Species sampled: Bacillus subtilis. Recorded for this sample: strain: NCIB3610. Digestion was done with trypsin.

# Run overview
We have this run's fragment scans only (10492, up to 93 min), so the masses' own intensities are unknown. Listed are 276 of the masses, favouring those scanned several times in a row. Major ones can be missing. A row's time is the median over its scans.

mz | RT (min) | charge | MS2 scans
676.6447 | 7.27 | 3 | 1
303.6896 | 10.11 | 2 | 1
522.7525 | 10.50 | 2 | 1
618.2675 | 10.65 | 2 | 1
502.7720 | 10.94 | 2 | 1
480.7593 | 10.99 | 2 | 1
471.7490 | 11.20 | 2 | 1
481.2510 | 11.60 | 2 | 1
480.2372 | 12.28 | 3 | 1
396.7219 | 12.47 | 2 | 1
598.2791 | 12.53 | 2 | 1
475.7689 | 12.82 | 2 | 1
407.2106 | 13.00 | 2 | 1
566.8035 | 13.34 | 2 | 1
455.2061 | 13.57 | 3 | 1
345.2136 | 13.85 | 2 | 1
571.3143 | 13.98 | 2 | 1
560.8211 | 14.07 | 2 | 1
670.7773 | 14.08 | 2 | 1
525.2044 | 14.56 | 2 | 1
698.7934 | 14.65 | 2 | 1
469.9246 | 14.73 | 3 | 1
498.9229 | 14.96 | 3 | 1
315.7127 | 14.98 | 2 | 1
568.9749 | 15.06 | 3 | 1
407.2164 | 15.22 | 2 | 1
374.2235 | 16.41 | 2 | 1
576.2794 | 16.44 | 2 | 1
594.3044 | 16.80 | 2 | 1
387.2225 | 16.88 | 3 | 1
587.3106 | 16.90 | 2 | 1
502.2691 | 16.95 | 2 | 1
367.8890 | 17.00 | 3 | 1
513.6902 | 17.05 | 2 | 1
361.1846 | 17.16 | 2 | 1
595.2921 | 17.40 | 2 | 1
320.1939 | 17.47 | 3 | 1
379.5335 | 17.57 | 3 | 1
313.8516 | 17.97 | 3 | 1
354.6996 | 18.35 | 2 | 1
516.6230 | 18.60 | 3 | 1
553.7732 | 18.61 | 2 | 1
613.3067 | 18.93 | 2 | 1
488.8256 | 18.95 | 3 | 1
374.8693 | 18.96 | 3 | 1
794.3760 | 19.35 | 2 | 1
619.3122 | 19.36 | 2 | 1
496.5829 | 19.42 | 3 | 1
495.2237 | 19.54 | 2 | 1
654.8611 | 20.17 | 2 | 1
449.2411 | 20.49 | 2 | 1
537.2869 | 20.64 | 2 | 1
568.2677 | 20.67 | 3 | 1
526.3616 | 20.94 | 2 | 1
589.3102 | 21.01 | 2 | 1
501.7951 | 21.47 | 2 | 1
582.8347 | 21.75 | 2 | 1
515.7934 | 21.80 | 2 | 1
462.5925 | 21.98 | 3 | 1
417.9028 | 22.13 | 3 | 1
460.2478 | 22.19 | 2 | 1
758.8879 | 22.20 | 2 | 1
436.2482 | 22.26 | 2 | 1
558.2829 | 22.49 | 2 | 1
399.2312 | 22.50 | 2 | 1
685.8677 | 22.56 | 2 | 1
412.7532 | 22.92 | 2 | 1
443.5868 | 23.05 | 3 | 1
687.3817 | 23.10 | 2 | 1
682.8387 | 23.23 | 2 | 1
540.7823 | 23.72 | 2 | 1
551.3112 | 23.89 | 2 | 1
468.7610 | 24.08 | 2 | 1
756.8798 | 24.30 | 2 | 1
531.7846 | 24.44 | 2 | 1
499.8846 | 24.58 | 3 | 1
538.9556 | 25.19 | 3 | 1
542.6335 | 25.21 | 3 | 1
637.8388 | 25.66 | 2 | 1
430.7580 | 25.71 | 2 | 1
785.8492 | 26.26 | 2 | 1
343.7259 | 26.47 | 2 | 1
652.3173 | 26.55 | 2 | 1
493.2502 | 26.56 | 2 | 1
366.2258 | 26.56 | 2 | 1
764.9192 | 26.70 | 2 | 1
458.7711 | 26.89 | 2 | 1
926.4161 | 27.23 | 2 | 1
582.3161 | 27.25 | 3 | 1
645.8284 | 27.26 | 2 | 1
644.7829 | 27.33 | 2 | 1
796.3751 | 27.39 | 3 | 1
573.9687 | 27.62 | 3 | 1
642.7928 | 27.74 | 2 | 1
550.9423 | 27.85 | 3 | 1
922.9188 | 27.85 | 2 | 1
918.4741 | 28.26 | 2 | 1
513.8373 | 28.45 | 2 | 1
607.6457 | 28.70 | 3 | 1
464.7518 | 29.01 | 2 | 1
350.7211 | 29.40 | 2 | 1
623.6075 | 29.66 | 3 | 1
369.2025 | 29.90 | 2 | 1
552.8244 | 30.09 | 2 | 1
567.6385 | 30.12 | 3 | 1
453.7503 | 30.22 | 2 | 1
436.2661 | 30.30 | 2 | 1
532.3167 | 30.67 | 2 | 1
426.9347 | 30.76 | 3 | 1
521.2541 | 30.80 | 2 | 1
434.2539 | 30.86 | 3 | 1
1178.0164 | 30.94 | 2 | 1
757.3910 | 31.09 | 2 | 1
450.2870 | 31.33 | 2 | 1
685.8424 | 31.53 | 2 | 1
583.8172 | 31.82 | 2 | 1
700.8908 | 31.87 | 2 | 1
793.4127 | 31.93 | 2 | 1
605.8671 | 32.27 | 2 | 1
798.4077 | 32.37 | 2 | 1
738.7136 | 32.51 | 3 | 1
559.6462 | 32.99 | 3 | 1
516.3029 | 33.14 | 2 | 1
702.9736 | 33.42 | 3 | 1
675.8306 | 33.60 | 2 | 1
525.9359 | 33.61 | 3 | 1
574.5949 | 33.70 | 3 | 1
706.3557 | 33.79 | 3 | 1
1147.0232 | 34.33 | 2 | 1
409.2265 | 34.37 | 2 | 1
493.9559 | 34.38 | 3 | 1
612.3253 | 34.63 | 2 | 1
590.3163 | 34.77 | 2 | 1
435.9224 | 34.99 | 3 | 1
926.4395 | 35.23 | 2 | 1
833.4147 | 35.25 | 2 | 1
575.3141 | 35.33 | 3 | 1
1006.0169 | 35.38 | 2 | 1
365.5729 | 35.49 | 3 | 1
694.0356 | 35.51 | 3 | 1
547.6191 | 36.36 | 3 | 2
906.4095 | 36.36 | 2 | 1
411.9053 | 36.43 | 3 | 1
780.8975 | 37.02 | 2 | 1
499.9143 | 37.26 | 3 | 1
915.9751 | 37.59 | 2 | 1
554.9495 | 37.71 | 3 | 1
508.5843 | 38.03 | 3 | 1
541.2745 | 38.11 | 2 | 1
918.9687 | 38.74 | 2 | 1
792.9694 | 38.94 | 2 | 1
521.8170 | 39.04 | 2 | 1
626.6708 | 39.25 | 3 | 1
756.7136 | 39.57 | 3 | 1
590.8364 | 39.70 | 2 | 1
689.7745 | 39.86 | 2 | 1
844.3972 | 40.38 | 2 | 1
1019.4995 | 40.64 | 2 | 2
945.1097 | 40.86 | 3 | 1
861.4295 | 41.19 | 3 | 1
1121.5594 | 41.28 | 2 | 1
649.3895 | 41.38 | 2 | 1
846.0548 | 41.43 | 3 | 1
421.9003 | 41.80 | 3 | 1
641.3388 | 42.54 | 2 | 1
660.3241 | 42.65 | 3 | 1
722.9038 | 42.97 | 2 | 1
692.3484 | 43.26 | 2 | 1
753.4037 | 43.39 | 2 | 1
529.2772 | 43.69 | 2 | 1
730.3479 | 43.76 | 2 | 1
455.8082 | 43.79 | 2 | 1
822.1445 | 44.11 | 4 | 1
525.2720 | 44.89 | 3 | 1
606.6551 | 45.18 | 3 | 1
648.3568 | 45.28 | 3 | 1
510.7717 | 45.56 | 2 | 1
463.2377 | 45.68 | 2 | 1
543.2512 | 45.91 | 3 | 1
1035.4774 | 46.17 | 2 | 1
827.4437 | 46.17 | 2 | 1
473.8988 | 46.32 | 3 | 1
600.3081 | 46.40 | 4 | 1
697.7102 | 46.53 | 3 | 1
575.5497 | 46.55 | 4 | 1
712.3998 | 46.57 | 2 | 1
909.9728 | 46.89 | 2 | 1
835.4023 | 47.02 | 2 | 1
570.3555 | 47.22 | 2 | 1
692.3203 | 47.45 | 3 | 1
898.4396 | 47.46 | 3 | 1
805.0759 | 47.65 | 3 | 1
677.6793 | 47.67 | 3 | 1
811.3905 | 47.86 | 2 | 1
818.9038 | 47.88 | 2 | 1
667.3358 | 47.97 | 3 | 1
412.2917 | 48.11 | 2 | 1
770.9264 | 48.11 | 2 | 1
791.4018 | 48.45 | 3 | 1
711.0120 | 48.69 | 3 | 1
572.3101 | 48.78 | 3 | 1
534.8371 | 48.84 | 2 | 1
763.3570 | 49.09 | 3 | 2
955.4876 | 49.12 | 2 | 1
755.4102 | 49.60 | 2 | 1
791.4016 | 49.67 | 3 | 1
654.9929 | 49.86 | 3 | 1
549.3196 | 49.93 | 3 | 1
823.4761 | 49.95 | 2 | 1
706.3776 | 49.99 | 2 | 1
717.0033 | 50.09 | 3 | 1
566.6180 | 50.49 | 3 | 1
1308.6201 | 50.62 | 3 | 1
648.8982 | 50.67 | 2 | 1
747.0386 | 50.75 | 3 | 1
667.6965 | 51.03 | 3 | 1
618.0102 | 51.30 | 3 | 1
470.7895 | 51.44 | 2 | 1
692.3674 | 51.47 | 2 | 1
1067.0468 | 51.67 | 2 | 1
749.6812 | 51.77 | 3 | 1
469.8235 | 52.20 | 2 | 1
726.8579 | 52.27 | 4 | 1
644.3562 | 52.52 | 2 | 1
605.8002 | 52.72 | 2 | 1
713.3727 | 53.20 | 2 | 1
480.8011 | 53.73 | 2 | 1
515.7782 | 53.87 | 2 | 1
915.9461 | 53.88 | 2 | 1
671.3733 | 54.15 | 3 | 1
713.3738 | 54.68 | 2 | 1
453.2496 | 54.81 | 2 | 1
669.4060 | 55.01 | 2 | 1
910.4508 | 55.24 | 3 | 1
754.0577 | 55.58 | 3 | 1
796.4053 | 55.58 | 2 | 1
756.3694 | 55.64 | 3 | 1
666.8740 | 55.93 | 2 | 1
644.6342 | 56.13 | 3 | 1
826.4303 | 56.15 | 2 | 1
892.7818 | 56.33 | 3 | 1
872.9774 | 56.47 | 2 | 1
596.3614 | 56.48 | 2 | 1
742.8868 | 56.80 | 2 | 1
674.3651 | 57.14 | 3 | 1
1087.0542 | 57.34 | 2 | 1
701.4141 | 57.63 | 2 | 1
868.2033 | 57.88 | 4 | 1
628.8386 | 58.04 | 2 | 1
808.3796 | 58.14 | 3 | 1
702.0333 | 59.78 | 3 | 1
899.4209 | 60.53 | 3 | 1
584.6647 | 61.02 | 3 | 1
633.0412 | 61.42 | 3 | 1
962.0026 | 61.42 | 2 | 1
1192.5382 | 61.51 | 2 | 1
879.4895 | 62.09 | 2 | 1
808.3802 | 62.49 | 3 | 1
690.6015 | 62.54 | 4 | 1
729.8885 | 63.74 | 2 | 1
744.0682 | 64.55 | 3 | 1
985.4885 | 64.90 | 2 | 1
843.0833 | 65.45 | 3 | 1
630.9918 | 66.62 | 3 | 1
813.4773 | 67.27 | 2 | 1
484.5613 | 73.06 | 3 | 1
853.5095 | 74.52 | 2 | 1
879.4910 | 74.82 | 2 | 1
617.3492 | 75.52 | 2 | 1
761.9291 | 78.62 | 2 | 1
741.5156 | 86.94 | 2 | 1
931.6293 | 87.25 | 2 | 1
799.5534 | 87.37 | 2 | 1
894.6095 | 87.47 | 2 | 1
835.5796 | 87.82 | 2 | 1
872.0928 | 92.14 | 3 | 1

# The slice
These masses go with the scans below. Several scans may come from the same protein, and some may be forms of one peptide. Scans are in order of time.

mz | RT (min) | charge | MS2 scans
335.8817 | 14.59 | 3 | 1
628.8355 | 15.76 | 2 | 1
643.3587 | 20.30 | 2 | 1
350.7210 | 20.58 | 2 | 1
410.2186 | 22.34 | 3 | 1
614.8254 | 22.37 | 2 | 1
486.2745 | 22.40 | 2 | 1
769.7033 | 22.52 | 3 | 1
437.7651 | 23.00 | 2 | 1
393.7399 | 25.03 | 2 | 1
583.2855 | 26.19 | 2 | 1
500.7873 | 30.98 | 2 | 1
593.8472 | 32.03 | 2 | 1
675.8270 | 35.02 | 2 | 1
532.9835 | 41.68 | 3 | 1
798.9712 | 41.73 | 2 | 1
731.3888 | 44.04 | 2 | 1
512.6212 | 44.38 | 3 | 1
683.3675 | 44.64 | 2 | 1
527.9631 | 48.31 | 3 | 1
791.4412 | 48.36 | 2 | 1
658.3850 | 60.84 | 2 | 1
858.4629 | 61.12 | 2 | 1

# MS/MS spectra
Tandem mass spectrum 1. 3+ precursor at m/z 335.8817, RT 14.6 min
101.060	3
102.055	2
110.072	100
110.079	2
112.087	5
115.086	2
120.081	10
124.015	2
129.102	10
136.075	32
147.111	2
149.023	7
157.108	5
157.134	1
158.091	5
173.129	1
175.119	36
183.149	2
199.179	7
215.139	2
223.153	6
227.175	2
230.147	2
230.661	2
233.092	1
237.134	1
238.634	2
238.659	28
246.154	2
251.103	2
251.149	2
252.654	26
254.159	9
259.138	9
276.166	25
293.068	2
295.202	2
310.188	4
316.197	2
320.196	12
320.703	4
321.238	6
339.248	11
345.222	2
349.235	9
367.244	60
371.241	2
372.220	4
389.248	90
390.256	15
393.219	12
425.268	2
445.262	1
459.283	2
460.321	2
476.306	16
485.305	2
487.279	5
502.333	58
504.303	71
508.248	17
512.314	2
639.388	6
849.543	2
Assignments:
ion	m/z
imm. H	110.07
y(3)	389.25
b(4)	504.30
b(3)	367.24
y(4)	502.33
y(1)	175.12
b(4)^2	252.65
y(2)	276.17
a(4)	476.31
y(5)^2	320.20
a(3)	339.25
y(2)-NH3	259.14
b(2)	254.16
b(3)-H2O	349.24
int. IL-CO	199.18
int. LH-CO	223.15
y(5)	639.39
imm. R-NH3	112.09
y(1)-NH3	158.09
y(1)-H2O	157.11
b(4)-NH3	487.28
y(3)-NH3	372.22
int. LT	215.14
y(3)-H2O	371.24
int. IL	227.18
y(7)^2	425.27
y(4)-NH3	485.31
int. LH	251.15
b(2)-NH3	237.13
Sequence: RPLHILTR 0.99

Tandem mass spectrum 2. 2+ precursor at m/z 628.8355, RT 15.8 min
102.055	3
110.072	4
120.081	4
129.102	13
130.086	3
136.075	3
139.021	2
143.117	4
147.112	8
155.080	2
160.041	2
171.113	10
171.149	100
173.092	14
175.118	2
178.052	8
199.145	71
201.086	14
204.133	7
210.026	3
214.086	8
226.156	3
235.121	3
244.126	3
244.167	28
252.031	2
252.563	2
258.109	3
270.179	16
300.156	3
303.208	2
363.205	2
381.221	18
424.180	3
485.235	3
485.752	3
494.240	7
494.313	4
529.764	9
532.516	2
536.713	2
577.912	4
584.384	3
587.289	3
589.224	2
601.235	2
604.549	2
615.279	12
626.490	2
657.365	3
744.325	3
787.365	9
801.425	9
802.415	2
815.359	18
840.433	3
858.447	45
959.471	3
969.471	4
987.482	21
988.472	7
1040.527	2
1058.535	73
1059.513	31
Assignments:
ion	m/z
a(2)	171.15
y(10)	1058.54
b(2)	199.15
y(8)	858.45
y(2)	244.17
y(9)	987.48
y(3)	381.22
b(3)	270.18
int. AE	201.09
int. AE-CO	173.09
y(1)-H2O	129.10
int. VA	171.11
y(7)	801.43
y(10)^2	529.76
y(1)	147.11
y(9)^2	494.24
y(9)-H2O	969.47
y(4)	494.31
imm. H	110.07
int. VA-CO	143.12
imm. Y	136.08
y(9)-H2O^2	485.24
int. AEG	258.11
imm. E	102.06
y(5)	657.37
y(2)-H2O	226.16
y(1)-NH3	130.09
y(8)-H2O	840.43
y(10)-H2O	1040.53
Sequence: VVAEGGSYLHPK 0.99

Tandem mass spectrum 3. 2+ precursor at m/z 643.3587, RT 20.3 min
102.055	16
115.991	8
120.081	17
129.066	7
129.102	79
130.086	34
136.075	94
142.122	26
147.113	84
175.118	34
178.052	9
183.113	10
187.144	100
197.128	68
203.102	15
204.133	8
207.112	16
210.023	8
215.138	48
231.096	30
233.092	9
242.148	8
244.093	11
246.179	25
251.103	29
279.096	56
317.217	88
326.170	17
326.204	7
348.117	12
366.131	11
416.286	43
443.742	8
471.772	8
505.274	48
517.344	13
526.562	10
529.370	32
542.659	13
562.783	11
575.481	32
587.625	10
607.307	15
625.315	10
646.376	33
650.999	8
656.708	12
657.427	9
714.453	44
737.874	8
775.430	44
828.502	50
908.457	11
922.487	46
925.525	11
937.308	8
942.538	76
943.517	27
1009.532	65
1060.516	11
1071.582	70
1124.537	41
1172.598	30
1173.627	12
Assignments:
ion	m/z
a(2)	187.14
y(3)	317.22
y(1)	147.11
y(1)-H2O	129.10
y(9)	942.54
y(10)	1071.58
b(2)-H2O	197.13
y(8)	828.50
b(2)	215.14
y(7)	714.45
y(4)	416.29
y(1)-NH3	130.09
y(5)	529.37
int. TE	231.10
y(2)	246.18
b(3)-H2O	326.17
imm. E	102.06
int. TE-CO	203.10
y(9)-NH3	925.53
int. EN	244.09
y(6)	657.43
y(9)^2	471.77
int. QL	242.15
Sequence: ITENNGQLVAVK 0.99

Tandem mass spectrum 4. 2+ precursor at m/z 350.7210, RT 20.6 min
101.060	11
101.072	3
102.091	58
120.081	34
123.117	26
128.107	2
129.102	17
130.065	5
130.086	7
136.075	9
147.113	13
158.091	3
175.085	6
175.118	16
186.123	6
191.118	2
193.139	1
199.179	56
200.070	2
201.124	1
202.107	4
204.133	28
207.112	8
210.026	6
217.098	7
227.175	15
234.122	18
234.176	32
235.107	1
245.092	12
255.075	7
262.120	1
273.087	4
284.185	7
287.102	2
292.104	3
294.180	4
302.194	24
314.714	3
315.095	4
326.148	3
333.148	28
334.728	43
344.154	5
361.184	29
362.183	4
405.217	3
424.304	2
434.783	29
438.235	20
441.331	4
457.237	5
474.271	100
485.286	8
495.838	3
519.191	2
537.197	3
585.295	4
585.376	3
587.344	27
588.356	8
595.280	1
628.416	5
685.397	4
Assignments:
ion	m/z
y(5)	474.27
a(2)	199.18
y(2)	204.13
y(6)	587.34
y(1)-H2O	129.10
b(2)	227.18
y(1)	147.11
y(1)-NH3	130.09
y(2)-H2O	186.12
y(5)-NH3	457.24
y(6)^2	294.18
imm. Q	101.07
Sequence: LLAQAGK 0.40; or anything else 0.60

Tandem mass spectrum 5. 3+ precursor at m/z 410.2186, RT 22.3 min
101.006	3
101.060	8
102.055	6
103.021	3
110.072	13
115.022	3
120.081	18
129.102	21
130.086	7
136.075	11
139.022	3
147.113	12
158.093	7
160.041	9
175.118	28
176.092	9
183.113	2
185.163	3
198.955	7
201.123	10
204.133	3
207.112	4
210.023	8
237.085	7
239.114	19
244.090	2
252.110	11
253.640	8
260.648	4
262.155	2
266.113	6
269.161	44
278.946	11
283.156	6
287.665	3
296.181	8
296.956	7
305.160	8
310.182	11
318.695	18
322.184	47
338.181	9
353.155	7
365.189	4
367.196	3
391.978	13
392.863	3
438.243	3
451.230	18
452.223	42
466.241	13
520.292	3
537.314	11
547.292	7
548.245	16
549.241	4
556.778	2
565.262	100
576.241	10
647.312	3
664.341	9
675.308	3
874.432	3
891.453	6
Assignments:
ion	m/z
y(4)	565.26
y(2)	322.18
b(4)	452.22
y(1)	175.12
int. TH	239.11
y(3)	451.23
imm. F	120.08
y(4)-NH3	548.25
int. THNL	466.24
imm. H	110.07
a(3)	310.18
int. HN	252.11
b(2)	201.12
b(3)	338.18
y(5)	664.34
y(2)-NH3	305.16
b(5)-H2O	547.29
y(1)-NH3	158.09
int. THN	353.16
b(5)^2	283.16
y(7)	891.45
imm. E	102.06
int. HNL	365.19
y(7)-NH3	874.43
y(5)-NH3	647.31
b(2)-H2O	183.11
int. NE	244.09
y(9)-NH3^2	556.78
Sequence: VTHNLVNEFR 0.99

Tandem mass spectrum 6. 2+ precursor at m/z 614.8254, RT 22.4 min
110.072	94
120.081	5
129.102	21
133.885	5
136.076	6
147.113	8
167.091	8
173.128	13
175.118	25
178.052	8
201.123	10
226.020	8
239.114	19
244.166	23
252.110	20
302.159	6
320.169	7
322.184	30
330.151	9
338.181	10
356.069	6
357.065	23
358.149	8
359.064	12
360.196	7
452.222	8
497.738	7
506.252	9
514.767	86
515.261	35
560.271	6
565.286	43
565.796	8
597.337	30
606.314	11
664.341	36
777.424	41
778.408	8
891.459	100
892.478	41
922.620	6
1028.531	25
Same neutral mass as scan 5, at another charge and at about the same time. Shared peaks include that scan's b(2), b(3), b(4), y(1), y(2), y(5) and y(7).
Assignments:
ion	m/z
y(7)	891.46
imm. H	110.07
y(8)^2	514.77
y(9)^2	565.29
y(6)	777.42
y(5)	664.34
y(2)	322.18
y(1)	175.12
y(8)	1028.53
int. HN	252.11
int. TH	239.11
a(2)	173.13
prec-NH3^2	606.31
b(3)	338.18
b(2)	201.12
y(8)-NH3^2	506.25
b(7)	778.41
b(4)	452.22
b(3)-H2O	320.17
imm. F	120.08
Sequence: VTHNLVNEFR 0.99

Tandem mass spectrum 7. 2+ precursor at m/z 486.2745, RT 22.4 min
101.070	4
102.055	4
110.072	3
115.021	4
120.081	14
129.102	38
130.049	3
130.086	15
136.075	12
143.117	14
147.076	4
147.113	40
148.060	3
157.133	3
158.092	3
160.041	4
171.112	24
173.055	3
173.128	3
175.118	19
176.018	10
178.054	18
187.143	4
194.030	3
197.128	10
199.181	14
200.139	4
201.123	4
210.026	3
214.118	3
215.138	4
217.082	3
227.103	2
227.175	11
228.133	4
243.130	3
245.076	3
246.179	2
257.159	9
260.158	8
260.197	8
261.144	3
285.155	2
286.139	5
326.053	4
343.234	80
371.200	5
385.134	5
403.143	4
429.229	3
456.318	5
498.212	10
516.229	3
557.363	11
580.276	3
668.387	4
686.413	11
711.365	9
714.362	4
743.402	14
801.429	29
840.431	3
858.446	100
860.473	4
Assignments:
ion	m/z
y(8)	858.45
y(3)	343.23
y(1)	147.11
y(1)-H2O	129.10
y(7)	801.43
b(2)	171.11
y(1)-NH3	130.09
a(2)	143.12
y(6)	686.41
y(5)	557.36
int. PV	197.13
b(5)-H2O	498.21
b(3)	286.14
y(4)	456.32
int. TL-CO	187.14
int. TL	215.14
int. GDET	403.14
imm. E	102.06
b(5)	516.23
int. GD	173.06
int. DE	245.08
int. DE-CO	217.08
y(2)	246.18
Sequence: IGDETLPVK 0.99

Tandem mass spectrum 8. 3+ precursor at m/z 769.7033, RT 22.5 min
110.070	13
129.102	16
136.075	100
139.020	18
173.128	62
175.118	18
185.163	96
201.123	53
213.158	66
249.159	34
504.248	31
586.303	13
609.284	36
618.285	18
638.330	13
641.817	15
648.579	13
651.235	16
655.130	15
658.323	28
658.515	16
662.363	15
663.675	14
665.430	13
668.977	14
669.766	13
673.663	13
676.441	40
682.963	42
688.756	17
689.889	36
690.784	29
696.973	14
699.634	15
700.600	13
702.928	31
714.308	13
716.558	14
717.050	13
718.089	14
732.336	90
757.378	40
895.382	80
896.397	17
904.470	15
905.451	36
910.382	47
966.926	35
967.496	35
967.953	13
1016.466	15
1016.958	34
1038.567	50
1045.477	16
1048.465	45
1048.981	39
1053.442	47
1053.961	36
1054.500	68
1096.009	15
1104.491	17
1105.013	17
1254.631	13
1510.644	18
Assignments:
ion	m/z
imm. Y	136.08
y(6)	732.34
a(2)	173.13
b(2)	201.12
b(10)	1038.57
b(7)	757.38
y(4)	504.25
b(6)	658.32
y(1)	175.12
y(5)	618.29
y(19)-NH3^2	1045.48
y(20)-NH3^2	1096.01
b(12)	1254.63
Sequence: VTADDRVPLATDGTYNNTNNR 0.90

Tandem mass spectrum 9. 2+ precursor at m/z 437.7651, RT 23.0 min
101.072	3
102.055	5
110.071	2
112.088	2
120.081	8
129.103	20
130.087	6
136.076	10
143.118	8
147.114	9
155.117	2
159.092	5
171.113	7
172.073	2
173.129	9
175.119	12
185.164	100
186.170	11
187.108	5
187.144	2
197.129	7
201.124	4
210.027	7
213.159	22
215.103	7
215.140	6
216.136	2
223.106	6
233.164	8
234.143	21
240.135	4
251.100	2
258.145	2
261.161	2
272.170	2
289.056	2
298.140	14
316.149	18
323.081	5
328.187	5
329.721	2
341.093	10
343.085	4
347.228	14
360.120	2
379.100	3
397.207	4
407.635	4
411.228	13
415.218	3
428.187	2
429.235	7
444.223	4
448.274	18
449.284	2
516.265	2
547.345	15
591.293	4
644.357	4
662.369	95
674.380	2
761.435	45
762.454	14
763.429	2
Assignments:
ion	m/z
a(2)	185.16
y(6)	662.37
y(7)	761.44
b(2)	213.16
y(2)	234.14
y(1)-H2O	129.10
y(4)	448.27
int. DVT	316.15
y(5)	547.35
int. DVT-H2O	298.14
y(3)	347.23
a(2) isotope	186.17
y(1)	147.11
int. VT-CO	173.13
int. VD	215.10
int. DVTL	429.24
int. TL-H2O	197.13
int. TL	215.14
y(1)-NH3	130.09
b(3)	328.19
int. VD-CO	187.11
y(6)-H2O	644.36
int. VT	201.12
int. VDVT	415.22
y(2)-H2O	216.14
int. TL-CO	187.14
Sequence: IVDVTLSK 0.99

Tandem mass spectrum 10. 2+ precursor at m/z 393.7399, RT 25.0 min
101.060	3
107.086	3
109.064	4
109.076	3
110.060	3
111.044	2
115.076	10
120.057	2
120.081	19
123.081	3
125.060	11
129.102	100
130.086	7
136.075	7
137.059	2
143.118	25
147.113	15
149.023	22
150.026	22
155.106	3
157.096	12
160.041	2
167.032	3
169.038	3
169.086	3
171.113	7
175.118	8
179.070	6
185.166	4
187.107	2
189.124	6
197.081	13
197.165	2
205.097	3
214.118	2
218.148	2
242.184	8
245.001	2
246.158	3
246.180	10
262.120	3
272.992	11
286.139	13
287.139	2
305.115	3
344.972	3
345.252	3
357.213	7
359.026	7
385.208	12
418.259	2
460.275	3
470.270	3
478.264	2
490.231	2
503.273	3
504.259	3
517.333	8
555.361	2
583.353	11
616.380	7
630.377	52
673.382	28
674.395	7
Assignments:
ion	m/z
a(2)	129.10
y(6)	630.38
y(1)	147.11
int. GLD	286.14
int. VGLD	385.21
b(2)	157.10
y(2)	246.18
y(1)-NH3	130.09
y(4)	460.28
y(3)	345.25
b(3)	214.12
Sequence: GVGLDVVK 0.98

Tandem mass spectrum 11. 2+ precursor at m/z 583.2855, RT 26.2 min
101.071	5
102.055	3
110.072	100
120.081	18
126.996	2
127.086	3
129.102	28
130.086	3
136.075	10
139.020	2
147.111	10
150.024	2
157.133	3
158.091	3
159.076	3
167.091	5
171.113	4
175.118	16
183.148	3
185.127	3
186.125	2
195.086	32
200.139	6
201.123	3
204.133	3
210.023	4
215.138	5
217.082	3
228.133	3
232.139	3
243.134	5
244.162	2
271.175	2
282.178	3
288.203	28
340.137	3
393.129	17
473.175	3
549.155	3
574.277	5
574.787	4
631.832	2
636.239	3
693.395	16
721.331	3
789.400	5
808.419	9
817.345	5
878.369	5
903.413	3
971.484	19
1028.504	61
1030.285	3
Assignments:
ion	m/z
imm. H	110.07
y(8)	1028.50
b(2)	195.09
y(2)	288.20
y(7)	971.48
y(1)	175.12
y(5)	693.40
imm. Y	136.08
y(6)	808.42
int. IE-CO	215.14
prec-H2O^2	574.28
a(2)	167.09
b(7)	878.37
int. IE	243.13
b(4)	473.18
imm. E	102.06
b(3)-H2O	340.14
y(1)-NH3	158.09
b(5)	636.24
y(2)-NH3	271.18
Sequence: HGYDYIEIR 0.99

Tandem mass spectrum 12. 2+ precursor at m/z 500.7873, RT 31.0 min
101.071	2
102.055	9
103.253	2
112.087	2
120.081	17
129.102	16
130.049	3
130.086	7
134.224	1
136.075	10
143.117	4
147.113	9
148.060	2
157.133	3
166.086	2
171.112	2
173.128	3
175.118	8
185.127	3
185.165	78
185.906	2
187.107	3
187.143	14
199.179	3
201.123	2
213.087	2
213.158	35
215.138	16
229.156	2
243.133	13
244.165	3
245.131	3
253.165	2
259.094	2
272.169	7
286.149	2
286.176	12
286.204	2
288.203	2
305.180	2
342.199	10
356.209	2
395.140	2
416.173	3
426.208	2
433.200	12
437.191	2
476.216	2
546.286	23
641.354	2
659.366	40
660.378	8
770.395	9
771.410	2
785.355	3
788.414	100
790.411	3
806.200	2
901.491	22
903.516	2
Assignments:
ion	m/z
y(6)	788.41
a(2)	185.17
y(5)	659.37
b(2)	213.16
y(4)	546.29
y(7)	901.49
int. LE-CO	215.14
int. LE	243.13
y(3)	433.20
b(3)	342.20
y(6)-H2O	770.40
imm. E	102.06
y(3)-NH3	416.17
y(1)-H2O	130.05
y(5)-H2O	641.35
y(2)-H2O	259.09
int. RE	286.15
imm. R-NH3	112.09
y(1)	148.06
Sequence: VLEIIREE 0.99

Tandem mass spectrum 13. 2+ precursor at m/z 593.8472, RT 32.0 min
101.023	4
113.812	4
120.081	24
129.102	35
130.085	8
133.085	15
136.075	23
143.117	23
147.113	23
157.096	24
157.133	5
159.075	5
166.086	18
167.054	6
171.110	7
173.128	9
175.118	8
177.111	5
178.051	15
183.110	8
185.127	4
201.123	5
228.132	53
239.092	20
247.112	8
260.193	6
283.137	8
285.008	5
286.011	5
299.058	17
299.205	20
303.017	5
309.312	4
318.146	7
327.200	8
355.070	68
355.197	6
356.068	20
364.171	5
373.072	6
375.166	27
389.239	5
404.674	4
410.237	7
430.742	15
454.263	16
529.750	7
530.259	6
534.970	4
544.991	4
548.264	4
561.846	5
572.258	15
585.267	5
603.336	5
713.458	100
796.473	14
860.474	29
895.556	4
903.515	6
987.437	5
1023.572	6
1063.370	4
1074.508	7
Assignments:
ion	m/z
y(7)	713.46
b(3)	228.13
a(2)	129.10
y(8)	860.47
int. GAVM(ox)	375.17
b(2)	157.10
y(1)	147.11
a(4)	299.21
int. PSGLV	454.26
y(8)^2	430.74
y(1)-NH3	130.09
b(4)	327.20
b(5)-CH4SO	410.24
int. AVM(ox)	318.15
int. PSGL	355.20
y(2)	260.19
prec-CH4SO^2	561.85
y(9)-CH4SO	895.56
Sequence: VGAVM(ox)PSGLVIK 0.99

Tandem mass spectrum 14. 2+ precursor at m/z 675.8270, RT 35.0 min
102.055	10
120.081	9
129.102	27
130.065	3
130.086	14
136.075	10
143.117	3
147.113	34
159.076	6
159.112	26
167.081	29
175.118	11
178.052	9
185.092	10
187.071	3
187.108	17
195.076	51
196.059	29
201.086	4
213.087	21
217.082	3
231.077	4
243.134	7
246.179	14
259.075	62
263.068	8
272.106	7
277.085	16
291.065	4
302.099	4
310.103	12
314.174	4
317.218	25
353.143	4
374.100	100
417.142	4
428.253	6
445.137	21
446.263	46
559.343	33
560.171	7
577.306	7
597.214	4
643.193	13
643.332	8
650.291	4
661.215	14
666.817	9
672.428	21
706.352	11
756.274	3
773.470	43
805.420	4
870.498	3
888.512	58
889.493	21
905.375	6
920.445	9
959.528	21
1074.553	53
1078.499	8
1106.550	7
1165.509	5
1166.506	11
Assignments:
ion	m/z
b(3)-H2O	374.10
b(2)-H2O	259.08
y(8)	888.51
y(10)	1074.55
y(4)	446.26
y(7)	773.47
y(1)	147.11
y(5)	559.34
y(1)-H2O	129.10
y(3)	317.22
y(6)	672.43
y(9)	959.53
b(4)-H2O	445.14
b(2)-CH4SO	213.09
b(2)	277.09
b(6)-H2O	661.22
y(2)	246.18
y(1)-NH3	130.09
a(1)	102.06
prec-H2O^2	666.82
int. M(ox)D	263.07
b(5)-H2O	560.17
int. IE	243.13
int. DA-CO	159.08
b(8)	905.38
y(4)-H2O	428.25
int. DAD	302.10
int. EA	201.09
int. DA	187.07
int. DT	217.08
y(8)-H2O	870.50
Sequence: EM(ox)DADTLIEAVK 0.99

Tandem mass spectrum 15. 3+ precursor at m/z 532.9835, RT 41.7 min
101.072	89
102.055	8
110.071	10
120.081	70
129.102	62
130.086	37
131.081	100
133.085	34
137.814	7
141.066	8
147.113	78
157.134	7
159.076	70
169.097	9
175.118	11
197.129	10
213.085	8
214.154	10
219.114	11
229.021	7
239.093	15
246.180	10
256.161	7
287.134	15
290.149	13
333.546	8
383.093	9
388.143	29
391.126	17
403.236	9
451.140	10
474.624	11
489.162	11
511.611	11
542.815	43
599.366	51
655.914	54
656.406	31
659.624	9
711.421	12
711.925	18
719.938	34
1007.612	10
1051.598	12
Assignments:
ion	m/z
a(2)	131.08
imm. Q	101.07
y(1)	147.11
b(2)	159.08
y(1)-H2O	129.10
y(11)^2	655.91
y(10)^2	599.37
y(9)^2	542.82
y(1)-NH3	130.09
y(12)^2	719.94
y(12)-NH3^2 isotope	711.93
b(3)	287.13
y(12)-NH3^2	711.42
imm. E	102.06
b(2)-H2O	141.07
Sequence: SAQLLIERPDLTIK 0.90

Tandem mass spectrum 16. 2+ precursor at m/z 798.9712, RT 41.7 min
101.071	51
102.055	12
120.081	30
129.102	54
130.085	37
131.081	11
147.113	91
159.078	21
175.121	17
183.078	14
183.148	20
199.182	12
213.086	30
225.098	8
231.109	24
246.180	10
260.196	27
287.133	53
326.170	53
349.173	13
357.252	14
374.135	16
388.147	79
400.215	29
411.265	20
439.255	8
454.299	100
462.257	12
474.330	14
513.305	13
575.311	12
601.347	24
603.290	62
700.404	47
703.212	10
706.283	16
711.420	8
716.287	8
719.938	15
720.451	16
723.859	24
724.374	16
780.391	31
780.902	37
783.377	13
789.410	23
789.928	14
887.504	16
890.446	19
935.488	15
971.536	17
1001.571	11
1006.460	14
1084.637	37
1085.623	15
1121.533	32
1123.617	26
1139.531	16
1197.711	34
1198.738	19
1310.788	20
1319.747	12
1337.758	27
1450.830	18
Same neutral mass as scan 15, in a different charge state and at about the same time. The peaks in common include that scan's b(2), b(3), y(1) and y(12)^2.
Assignments:
ion	m/z
y(1)	147.11
y(1)-H2O	129.10
int. PDL	326.17
b(3)	287.13
imm. Q	101.07
y(9)	1084.64
y(1)-NH3	130.09
y(10)	1197.71
b(4)	400.22
b(12)	1337.76
y(2)	260.20
b(10)	1123.62
b(2)	159.08
y(11)	1310.79
b(13)	1450.83
y(8)	971.54
y(12)^2	719.94
y(4)	474.33
b(5)	513.31
imm. E	102.06
b(12)-H2O	1319.75
a(2)	131.08
y(12)-NH3^2	711.42
Sequence: SAQLLIERPDLTIK 0.99

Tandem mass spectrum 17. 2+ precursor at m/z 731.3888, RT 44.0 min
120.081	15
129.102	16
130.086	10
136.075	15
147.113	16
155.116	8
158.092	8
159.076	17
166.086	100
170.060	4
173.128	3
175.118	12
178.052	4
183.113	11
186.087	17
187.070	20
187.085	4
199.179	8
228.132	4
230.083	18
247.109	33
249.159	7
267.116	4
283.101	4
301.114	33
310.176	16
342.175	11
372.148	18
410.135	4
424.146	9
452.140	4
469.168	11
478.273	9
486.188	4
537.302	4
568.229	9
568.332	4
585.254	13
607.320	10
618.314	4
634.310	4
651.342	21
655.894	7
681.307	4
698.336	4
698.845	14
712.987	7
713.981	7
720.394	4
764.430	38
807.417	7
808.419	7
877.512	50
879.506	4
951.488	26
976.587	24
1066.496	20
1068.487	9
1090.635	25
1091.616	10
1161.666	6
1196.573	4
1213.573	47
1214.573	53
Assignments:
ion	m/z
y(7)	877.51
y(6)	764.43
b(3)	301.11
y(9)	1090.64
y(8)	976.59
y(5)	651.34
b(2)	187.07
b(4)	372.15
a(2)	159.08
y(2)	310.18
y(1)-H2O	129.10
y(1)	147.11
imm. Y	136.08
b(6)	585.25
b(5)-NH3	469.17
int. LNN	342.18
y(1)-NH3	130.09
b(6)-NH3	568.23
y(10)	1161.67
b(3)-H2O	283.10
b(5)	486.19
b(7)	698.34
y(4)	537.30
y(5)-NH3	634.31
b(7)-NH3	681.31
Sequence: DANANVILNNLYK 0.99

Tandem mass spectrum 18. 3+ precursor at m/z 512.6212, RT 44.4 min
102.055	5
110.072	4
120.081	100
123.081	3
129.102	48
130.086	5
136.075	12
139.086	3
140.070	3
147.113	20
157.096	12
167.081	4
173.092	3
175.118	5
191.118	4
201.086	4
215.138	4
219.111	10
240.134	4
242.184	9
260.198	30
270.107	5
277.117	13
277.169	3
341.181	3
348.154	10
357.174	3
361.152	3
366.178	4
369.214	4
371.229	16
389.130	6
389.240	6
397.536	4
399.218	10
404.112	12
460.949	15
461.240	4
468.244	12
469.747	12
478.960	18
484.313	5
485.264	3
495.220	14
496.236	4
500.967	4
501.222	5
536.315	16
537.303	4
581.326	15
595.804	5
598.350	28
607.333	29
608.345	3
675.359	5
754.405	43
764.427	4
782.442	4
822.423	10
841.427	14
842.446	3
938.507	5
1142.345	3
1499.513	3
Assignments:
ion	m/z
imm. F	120.08
y(1)-H2O	129.10
y(6)	754.41
y(2)	260.20
b(5)	598.35
y(1)	147.11
y(4)	536.32
b(3)	371.23
b(5)-NH3	581.33
int. FAFE	495.22
int. FE	277.12
y(8)^2	469.75
int. FA	219.11
int. AFE	348.15
b(2)	242.18
y(3)	389.24
y(1)-NH3	130.09
b(4)	484.31
imm. E	102.06
y(8)	938.51
int. FA-CO	191.12
b(7)-H2O	764.43
y(8)-NH3^2	461.24
b(7)	782.44
int. EIN	357.17
Sequence: LKEINPSFAFEIK 0.99

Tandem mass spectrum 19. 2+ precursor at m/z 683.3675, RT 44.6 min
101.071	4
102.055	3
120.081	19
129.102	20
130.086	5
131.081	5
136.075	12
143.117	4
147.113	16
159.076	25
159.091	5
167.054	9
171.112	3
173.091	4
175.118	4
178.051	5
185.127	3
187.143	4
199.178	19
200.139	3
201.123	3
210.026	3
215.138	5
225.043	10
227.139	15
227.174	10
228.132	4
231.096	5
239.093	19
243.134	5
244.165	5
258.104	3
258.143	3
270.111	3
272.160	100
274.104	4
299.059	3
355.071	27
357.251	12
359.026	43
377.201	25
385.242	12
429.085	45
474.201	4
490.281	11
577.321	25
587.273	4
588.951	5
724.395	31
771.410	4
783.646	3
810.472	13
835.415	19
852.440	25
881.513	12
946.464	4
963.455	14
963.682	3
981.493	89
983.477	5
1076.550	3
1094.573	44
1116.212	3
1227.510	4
Assignments:
ion	m/z
b(3)	272.16
y(8)	981.49
y(9)	1094.57
y(6)	724.40
y(5)	577.32
b(2)	159.08
y(3)	377.20
y(7)	852.44
y(1)-H2O	129.10
int. LI-CO	199.18
y(7)-NH3	835.42
imm. F	120.08
y(1)	147.11
a(4)	357.25
b(4)	385.24
y(4)	490.28
int. LI	227.17
y(1)-NH3	130.09
int. TE	231.10
int. LT	215.14
a(2)	131.08
int. IE	243.13
a(3)	244.17
int. GL-CO	143.12
int. LT-CO	187.14
imm. Q	101.07
b(7)-H2O	771.41
int. SL	201.12
y(9)-H2O	1076.55
imm. E	102.06
int. GL	171.11
y(2)-H2O	258.14
Sequence: TGLIEQFSLTEK 0.99

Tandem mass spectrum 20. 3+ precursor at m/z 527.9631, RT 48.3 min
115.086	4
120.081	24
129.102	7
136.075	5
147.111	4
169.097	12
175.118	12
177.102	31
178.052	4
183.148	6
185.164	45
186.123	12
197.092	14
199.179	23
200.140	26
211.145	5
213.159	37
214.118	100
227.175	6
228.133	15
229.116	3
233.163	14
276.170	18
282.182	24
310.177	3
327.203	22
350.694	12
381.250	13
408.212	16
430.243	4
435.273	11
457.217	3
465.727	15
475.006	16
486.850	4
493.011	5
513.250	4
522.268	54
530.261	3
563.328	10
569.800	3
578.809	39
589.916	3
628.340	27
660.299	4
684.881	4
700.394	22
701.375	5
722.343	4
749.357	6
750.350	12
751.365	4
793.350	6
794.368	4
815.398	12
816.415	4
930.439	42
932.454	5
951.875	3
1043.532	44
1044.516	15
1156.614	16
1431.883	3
Assignments:
ion	m/z
b(2)	214.12
y(8)^2	522.27
int. IV-CO	185.16
y(8)	1043.53
y(7)	930.44
y(9)^2	578.81
int. IV	213.16
y(10)^2	628.34
int. NI-CO	200.14
imm. F	120.08
int. II-CO	199.18
b(3)	327.20
y(5)	700.39
y(6)^2	408.21
y(9)	1156.61
y(7)^2	465.73
int. NI	228.13
b(2)-NH3	197.09
y(1)	175.12
y(5)^2	350.69
a(2)	186.12
y(3)	435.27
y(4)	563.33
int. II	227.18
y(11)^2	684.88
int. ID	229.12
b(3)-NH3	310.18
y(9)-H2O^2	569.80
y(7)-NH3^2	457.22
Sequence: VNIVIIDDHQLFR 0.99

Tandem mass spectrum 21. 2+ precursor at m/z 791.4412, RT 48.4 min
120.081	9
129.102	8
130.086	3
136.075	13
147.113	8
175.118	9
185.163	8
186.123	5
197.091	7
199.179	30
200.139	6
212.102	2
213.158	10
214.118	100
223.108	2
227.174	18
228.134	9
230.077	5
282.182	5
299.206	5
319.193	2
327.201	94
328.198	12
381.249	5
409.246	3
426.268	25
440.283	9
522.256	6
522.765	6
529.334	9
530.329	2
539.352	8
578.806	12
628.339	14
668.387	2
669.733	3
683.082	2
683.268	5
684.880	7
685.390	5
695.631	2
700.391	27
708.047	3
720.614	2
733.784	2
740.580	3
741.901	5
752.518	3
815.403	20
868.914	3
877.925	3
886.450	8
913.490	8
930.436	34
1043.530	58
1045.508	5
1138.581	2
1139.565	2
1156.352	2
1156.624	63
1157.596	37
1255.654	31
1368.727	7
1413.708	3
The same neutral mass as scan 20, in a different charge state and at about the same time. Shared peaks include scan 20's b(3), y(1), y(5), y(7), y(8), y(9)^2, y(10)^2 and y(11)^2.
Assignments:
ion	m/z
b(2)	214.12
b(3)	327.20
y(8)	1043.53
y(7)	930.44
int. II-CO	199.18
y(5)	700.39
b(4)	426.27
y(6)	815.40
int. II	227.17
y(10)^2	628.34
y(9)^2	578.81
int. IV	213.16
imm. F	120.08
y(1)	175.12
int. NI	228.13
int. NIVI	440.28
b(5)	539.35
int. IV-CO	185.16
y(11)^2	684.88
b(2)-NH3	197.09
int. NI-CO	200.14
y(12)^2	741.90
a(2)	186.12
a(3)	299.21
b(4)-NH3	409.25
Sequence: VNIVIIDDHQLFR 0.99

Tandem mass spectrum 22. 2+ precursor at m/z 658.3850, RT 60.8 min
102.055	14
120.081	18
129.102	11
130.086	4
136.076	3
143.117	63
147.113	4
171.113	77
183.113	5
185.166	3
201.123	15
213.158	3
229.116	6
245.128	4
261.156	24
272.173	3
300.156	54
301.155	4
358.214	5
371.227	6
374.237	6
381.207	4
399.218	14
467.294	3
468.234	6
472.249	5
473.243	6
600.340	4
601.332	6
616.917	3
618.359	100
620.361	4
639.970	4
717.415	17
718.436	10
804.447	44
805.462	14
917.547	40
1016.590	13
Assignments:
ion	m/z
y(5)	618.36
b(2)	171.11
a(2)	143.12
b(3)	300.16
y(7)	804.45
y(8)	917.55
y(2)	261.16
imm. F	120.08
int. LS	201.12
imm. E	102.06
b(4)	399.22
y(1)-H2O	129.10
y(5)-NH3	601.33
int. EV	229.12
y(3)	374.24
a(4)	371.23
int. PFL	358.21
int. LS-H2O	183.11
int. PF	245.13
y(1)	147.11
b(4)-H2O	381.21
y(1)-NH3	130.09
int. VL-CO	185.17
int. VL	213.16
Sequence: GLEVLSVPFLNK 0.99

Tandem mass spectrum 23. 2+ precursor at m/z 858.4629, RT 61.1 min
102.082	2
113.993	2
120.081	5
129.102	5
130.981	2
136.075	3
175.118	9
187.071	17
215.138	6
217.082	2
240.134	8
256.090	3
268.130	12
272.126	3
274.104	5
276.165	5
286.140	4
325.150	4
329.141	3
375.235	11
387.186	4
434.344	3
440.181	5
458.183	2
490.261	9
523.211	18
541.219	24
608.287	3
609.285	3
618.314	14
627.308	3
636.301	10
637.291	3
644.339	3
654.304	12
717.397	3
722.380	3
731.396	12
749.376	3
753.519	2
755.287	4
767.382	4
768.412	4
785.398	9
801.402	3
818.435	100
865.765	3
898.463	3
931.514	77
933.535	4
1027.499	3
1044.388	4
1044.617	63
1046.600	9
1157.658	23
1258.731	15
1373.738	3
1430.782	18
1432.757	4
Assignments:
ion	m/z
y(7)	818.44
y(8)	931.51
y(9)	1044.62
b(6)-H2O	541.22
y(13)	1430.78
b(2)	187.07
y(11)	1258.73
y(5)	618.31
y(6)	731.40
b(7)-H2O	654.30
b(3)-H2O	268.13
y(3)	375.24
y(1)	175.12
y(4)	490.26
b(8)	785.40
int. TL	215.14
b(5)-H2O	440.18
y(2)	276.17
int. GDT	274.10
b(4)-H2O	325.15
int. GDTL	387.19
b(3)	286.14
b(8)-H2O	767.38
int. GDT-H2O	256.09
y(7)-NH3	801.40
y(12)	1373.74
int. DT	217.08
b(5)	458.18
Sequence: EGVGDTLLISLQDVTR 0.99

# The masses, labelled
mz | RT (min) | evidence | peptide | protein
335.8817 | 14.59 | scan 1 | RPLHILTR | degU
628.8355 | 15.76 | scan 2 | VVAEGGSYLHPK | degU
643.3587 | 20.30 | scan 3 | ITENNGQLVAVK | gyrA
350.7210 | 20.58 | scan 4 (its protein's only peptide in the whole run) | LLAQAGK (only a guess) | Phage replisome organizer N-terminal domain-containing protein (A0AAQ3ETL6), if the peptide is right (rests on one peptide)
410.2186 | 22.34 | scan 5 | VTHNLVNEFR | degU
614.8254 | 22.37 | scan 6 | VTHNLVNEFR | degU
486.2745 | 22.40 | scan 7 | IGDETLPVK | murE
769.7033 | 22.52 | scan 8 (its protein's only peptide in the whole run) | VTADDRVPLATDGTYNNTNNR | coxA (rests on one peptide)
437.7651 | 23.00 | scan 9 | IVDVTLSK | hemC
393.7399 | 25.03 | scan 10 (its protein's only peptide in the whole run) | GVGLDVVK | cheA (rests on one peptide)
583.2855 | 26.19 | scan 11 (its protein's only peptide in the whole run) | HGYDYIEIR | iolI (rests on one peptide)
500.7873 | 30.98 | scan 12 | VLEIIREE | gyrA
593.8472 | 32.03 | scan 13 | VGAVM(ox)PSGLVIK | ytpR
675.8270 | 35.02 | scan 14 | EM(ox)DADTLIEAVK | degU
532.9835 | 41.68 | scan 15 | SAQLLIERPDLTIK | hemC
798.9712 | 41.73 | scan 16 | SAQLLIERPDLTIK | hemC
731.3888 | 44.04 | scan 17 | DANANVILNNLYK | gyrA
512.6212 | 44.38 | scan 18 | LKEINPSFAFEIK | hemC
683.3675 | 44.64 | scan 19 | TGLIEQFSLTEK | gyrA
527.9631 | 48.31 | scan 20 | VNIVIIDDHQLFR | degU
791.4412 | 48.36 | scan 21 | VNIVIIDDHQLFR | degU
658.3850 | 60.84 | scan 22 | GLEVLSVPFLNK | malS
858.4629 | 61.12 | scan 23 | EGVGDTLLISLQDVTR | ytpR

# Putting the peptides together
- Scans 1, 2, 5, 6, 14, 20 and 21: 5 peptides of Transcriptional regulatory protein DegU (degU, P13800). These scans cover residues 4-16, 107-140 and 161-168 of its 229 residues.
- Scans 3, 12, 17 and 19: 4 peptides of DNA gyrase subunit A (gyrA, P05653). These scans cover residues 310-322, 408-419, 464-471 and 743-754 of its 821 residues.
- Scans 9, 15, 16 and 18: 3 peptides of Porphobilinogen deaminase (hemC, P16616). These scans cover residues 26-38, 47-54 and 132-145 of its 314 residues.
- Scans 13 and 23: 2 peptides of Putative tRNA-binding protein YtpR (ytpR, O34943). These scans cover residues 8-23 and 145-156 of its 201 residues.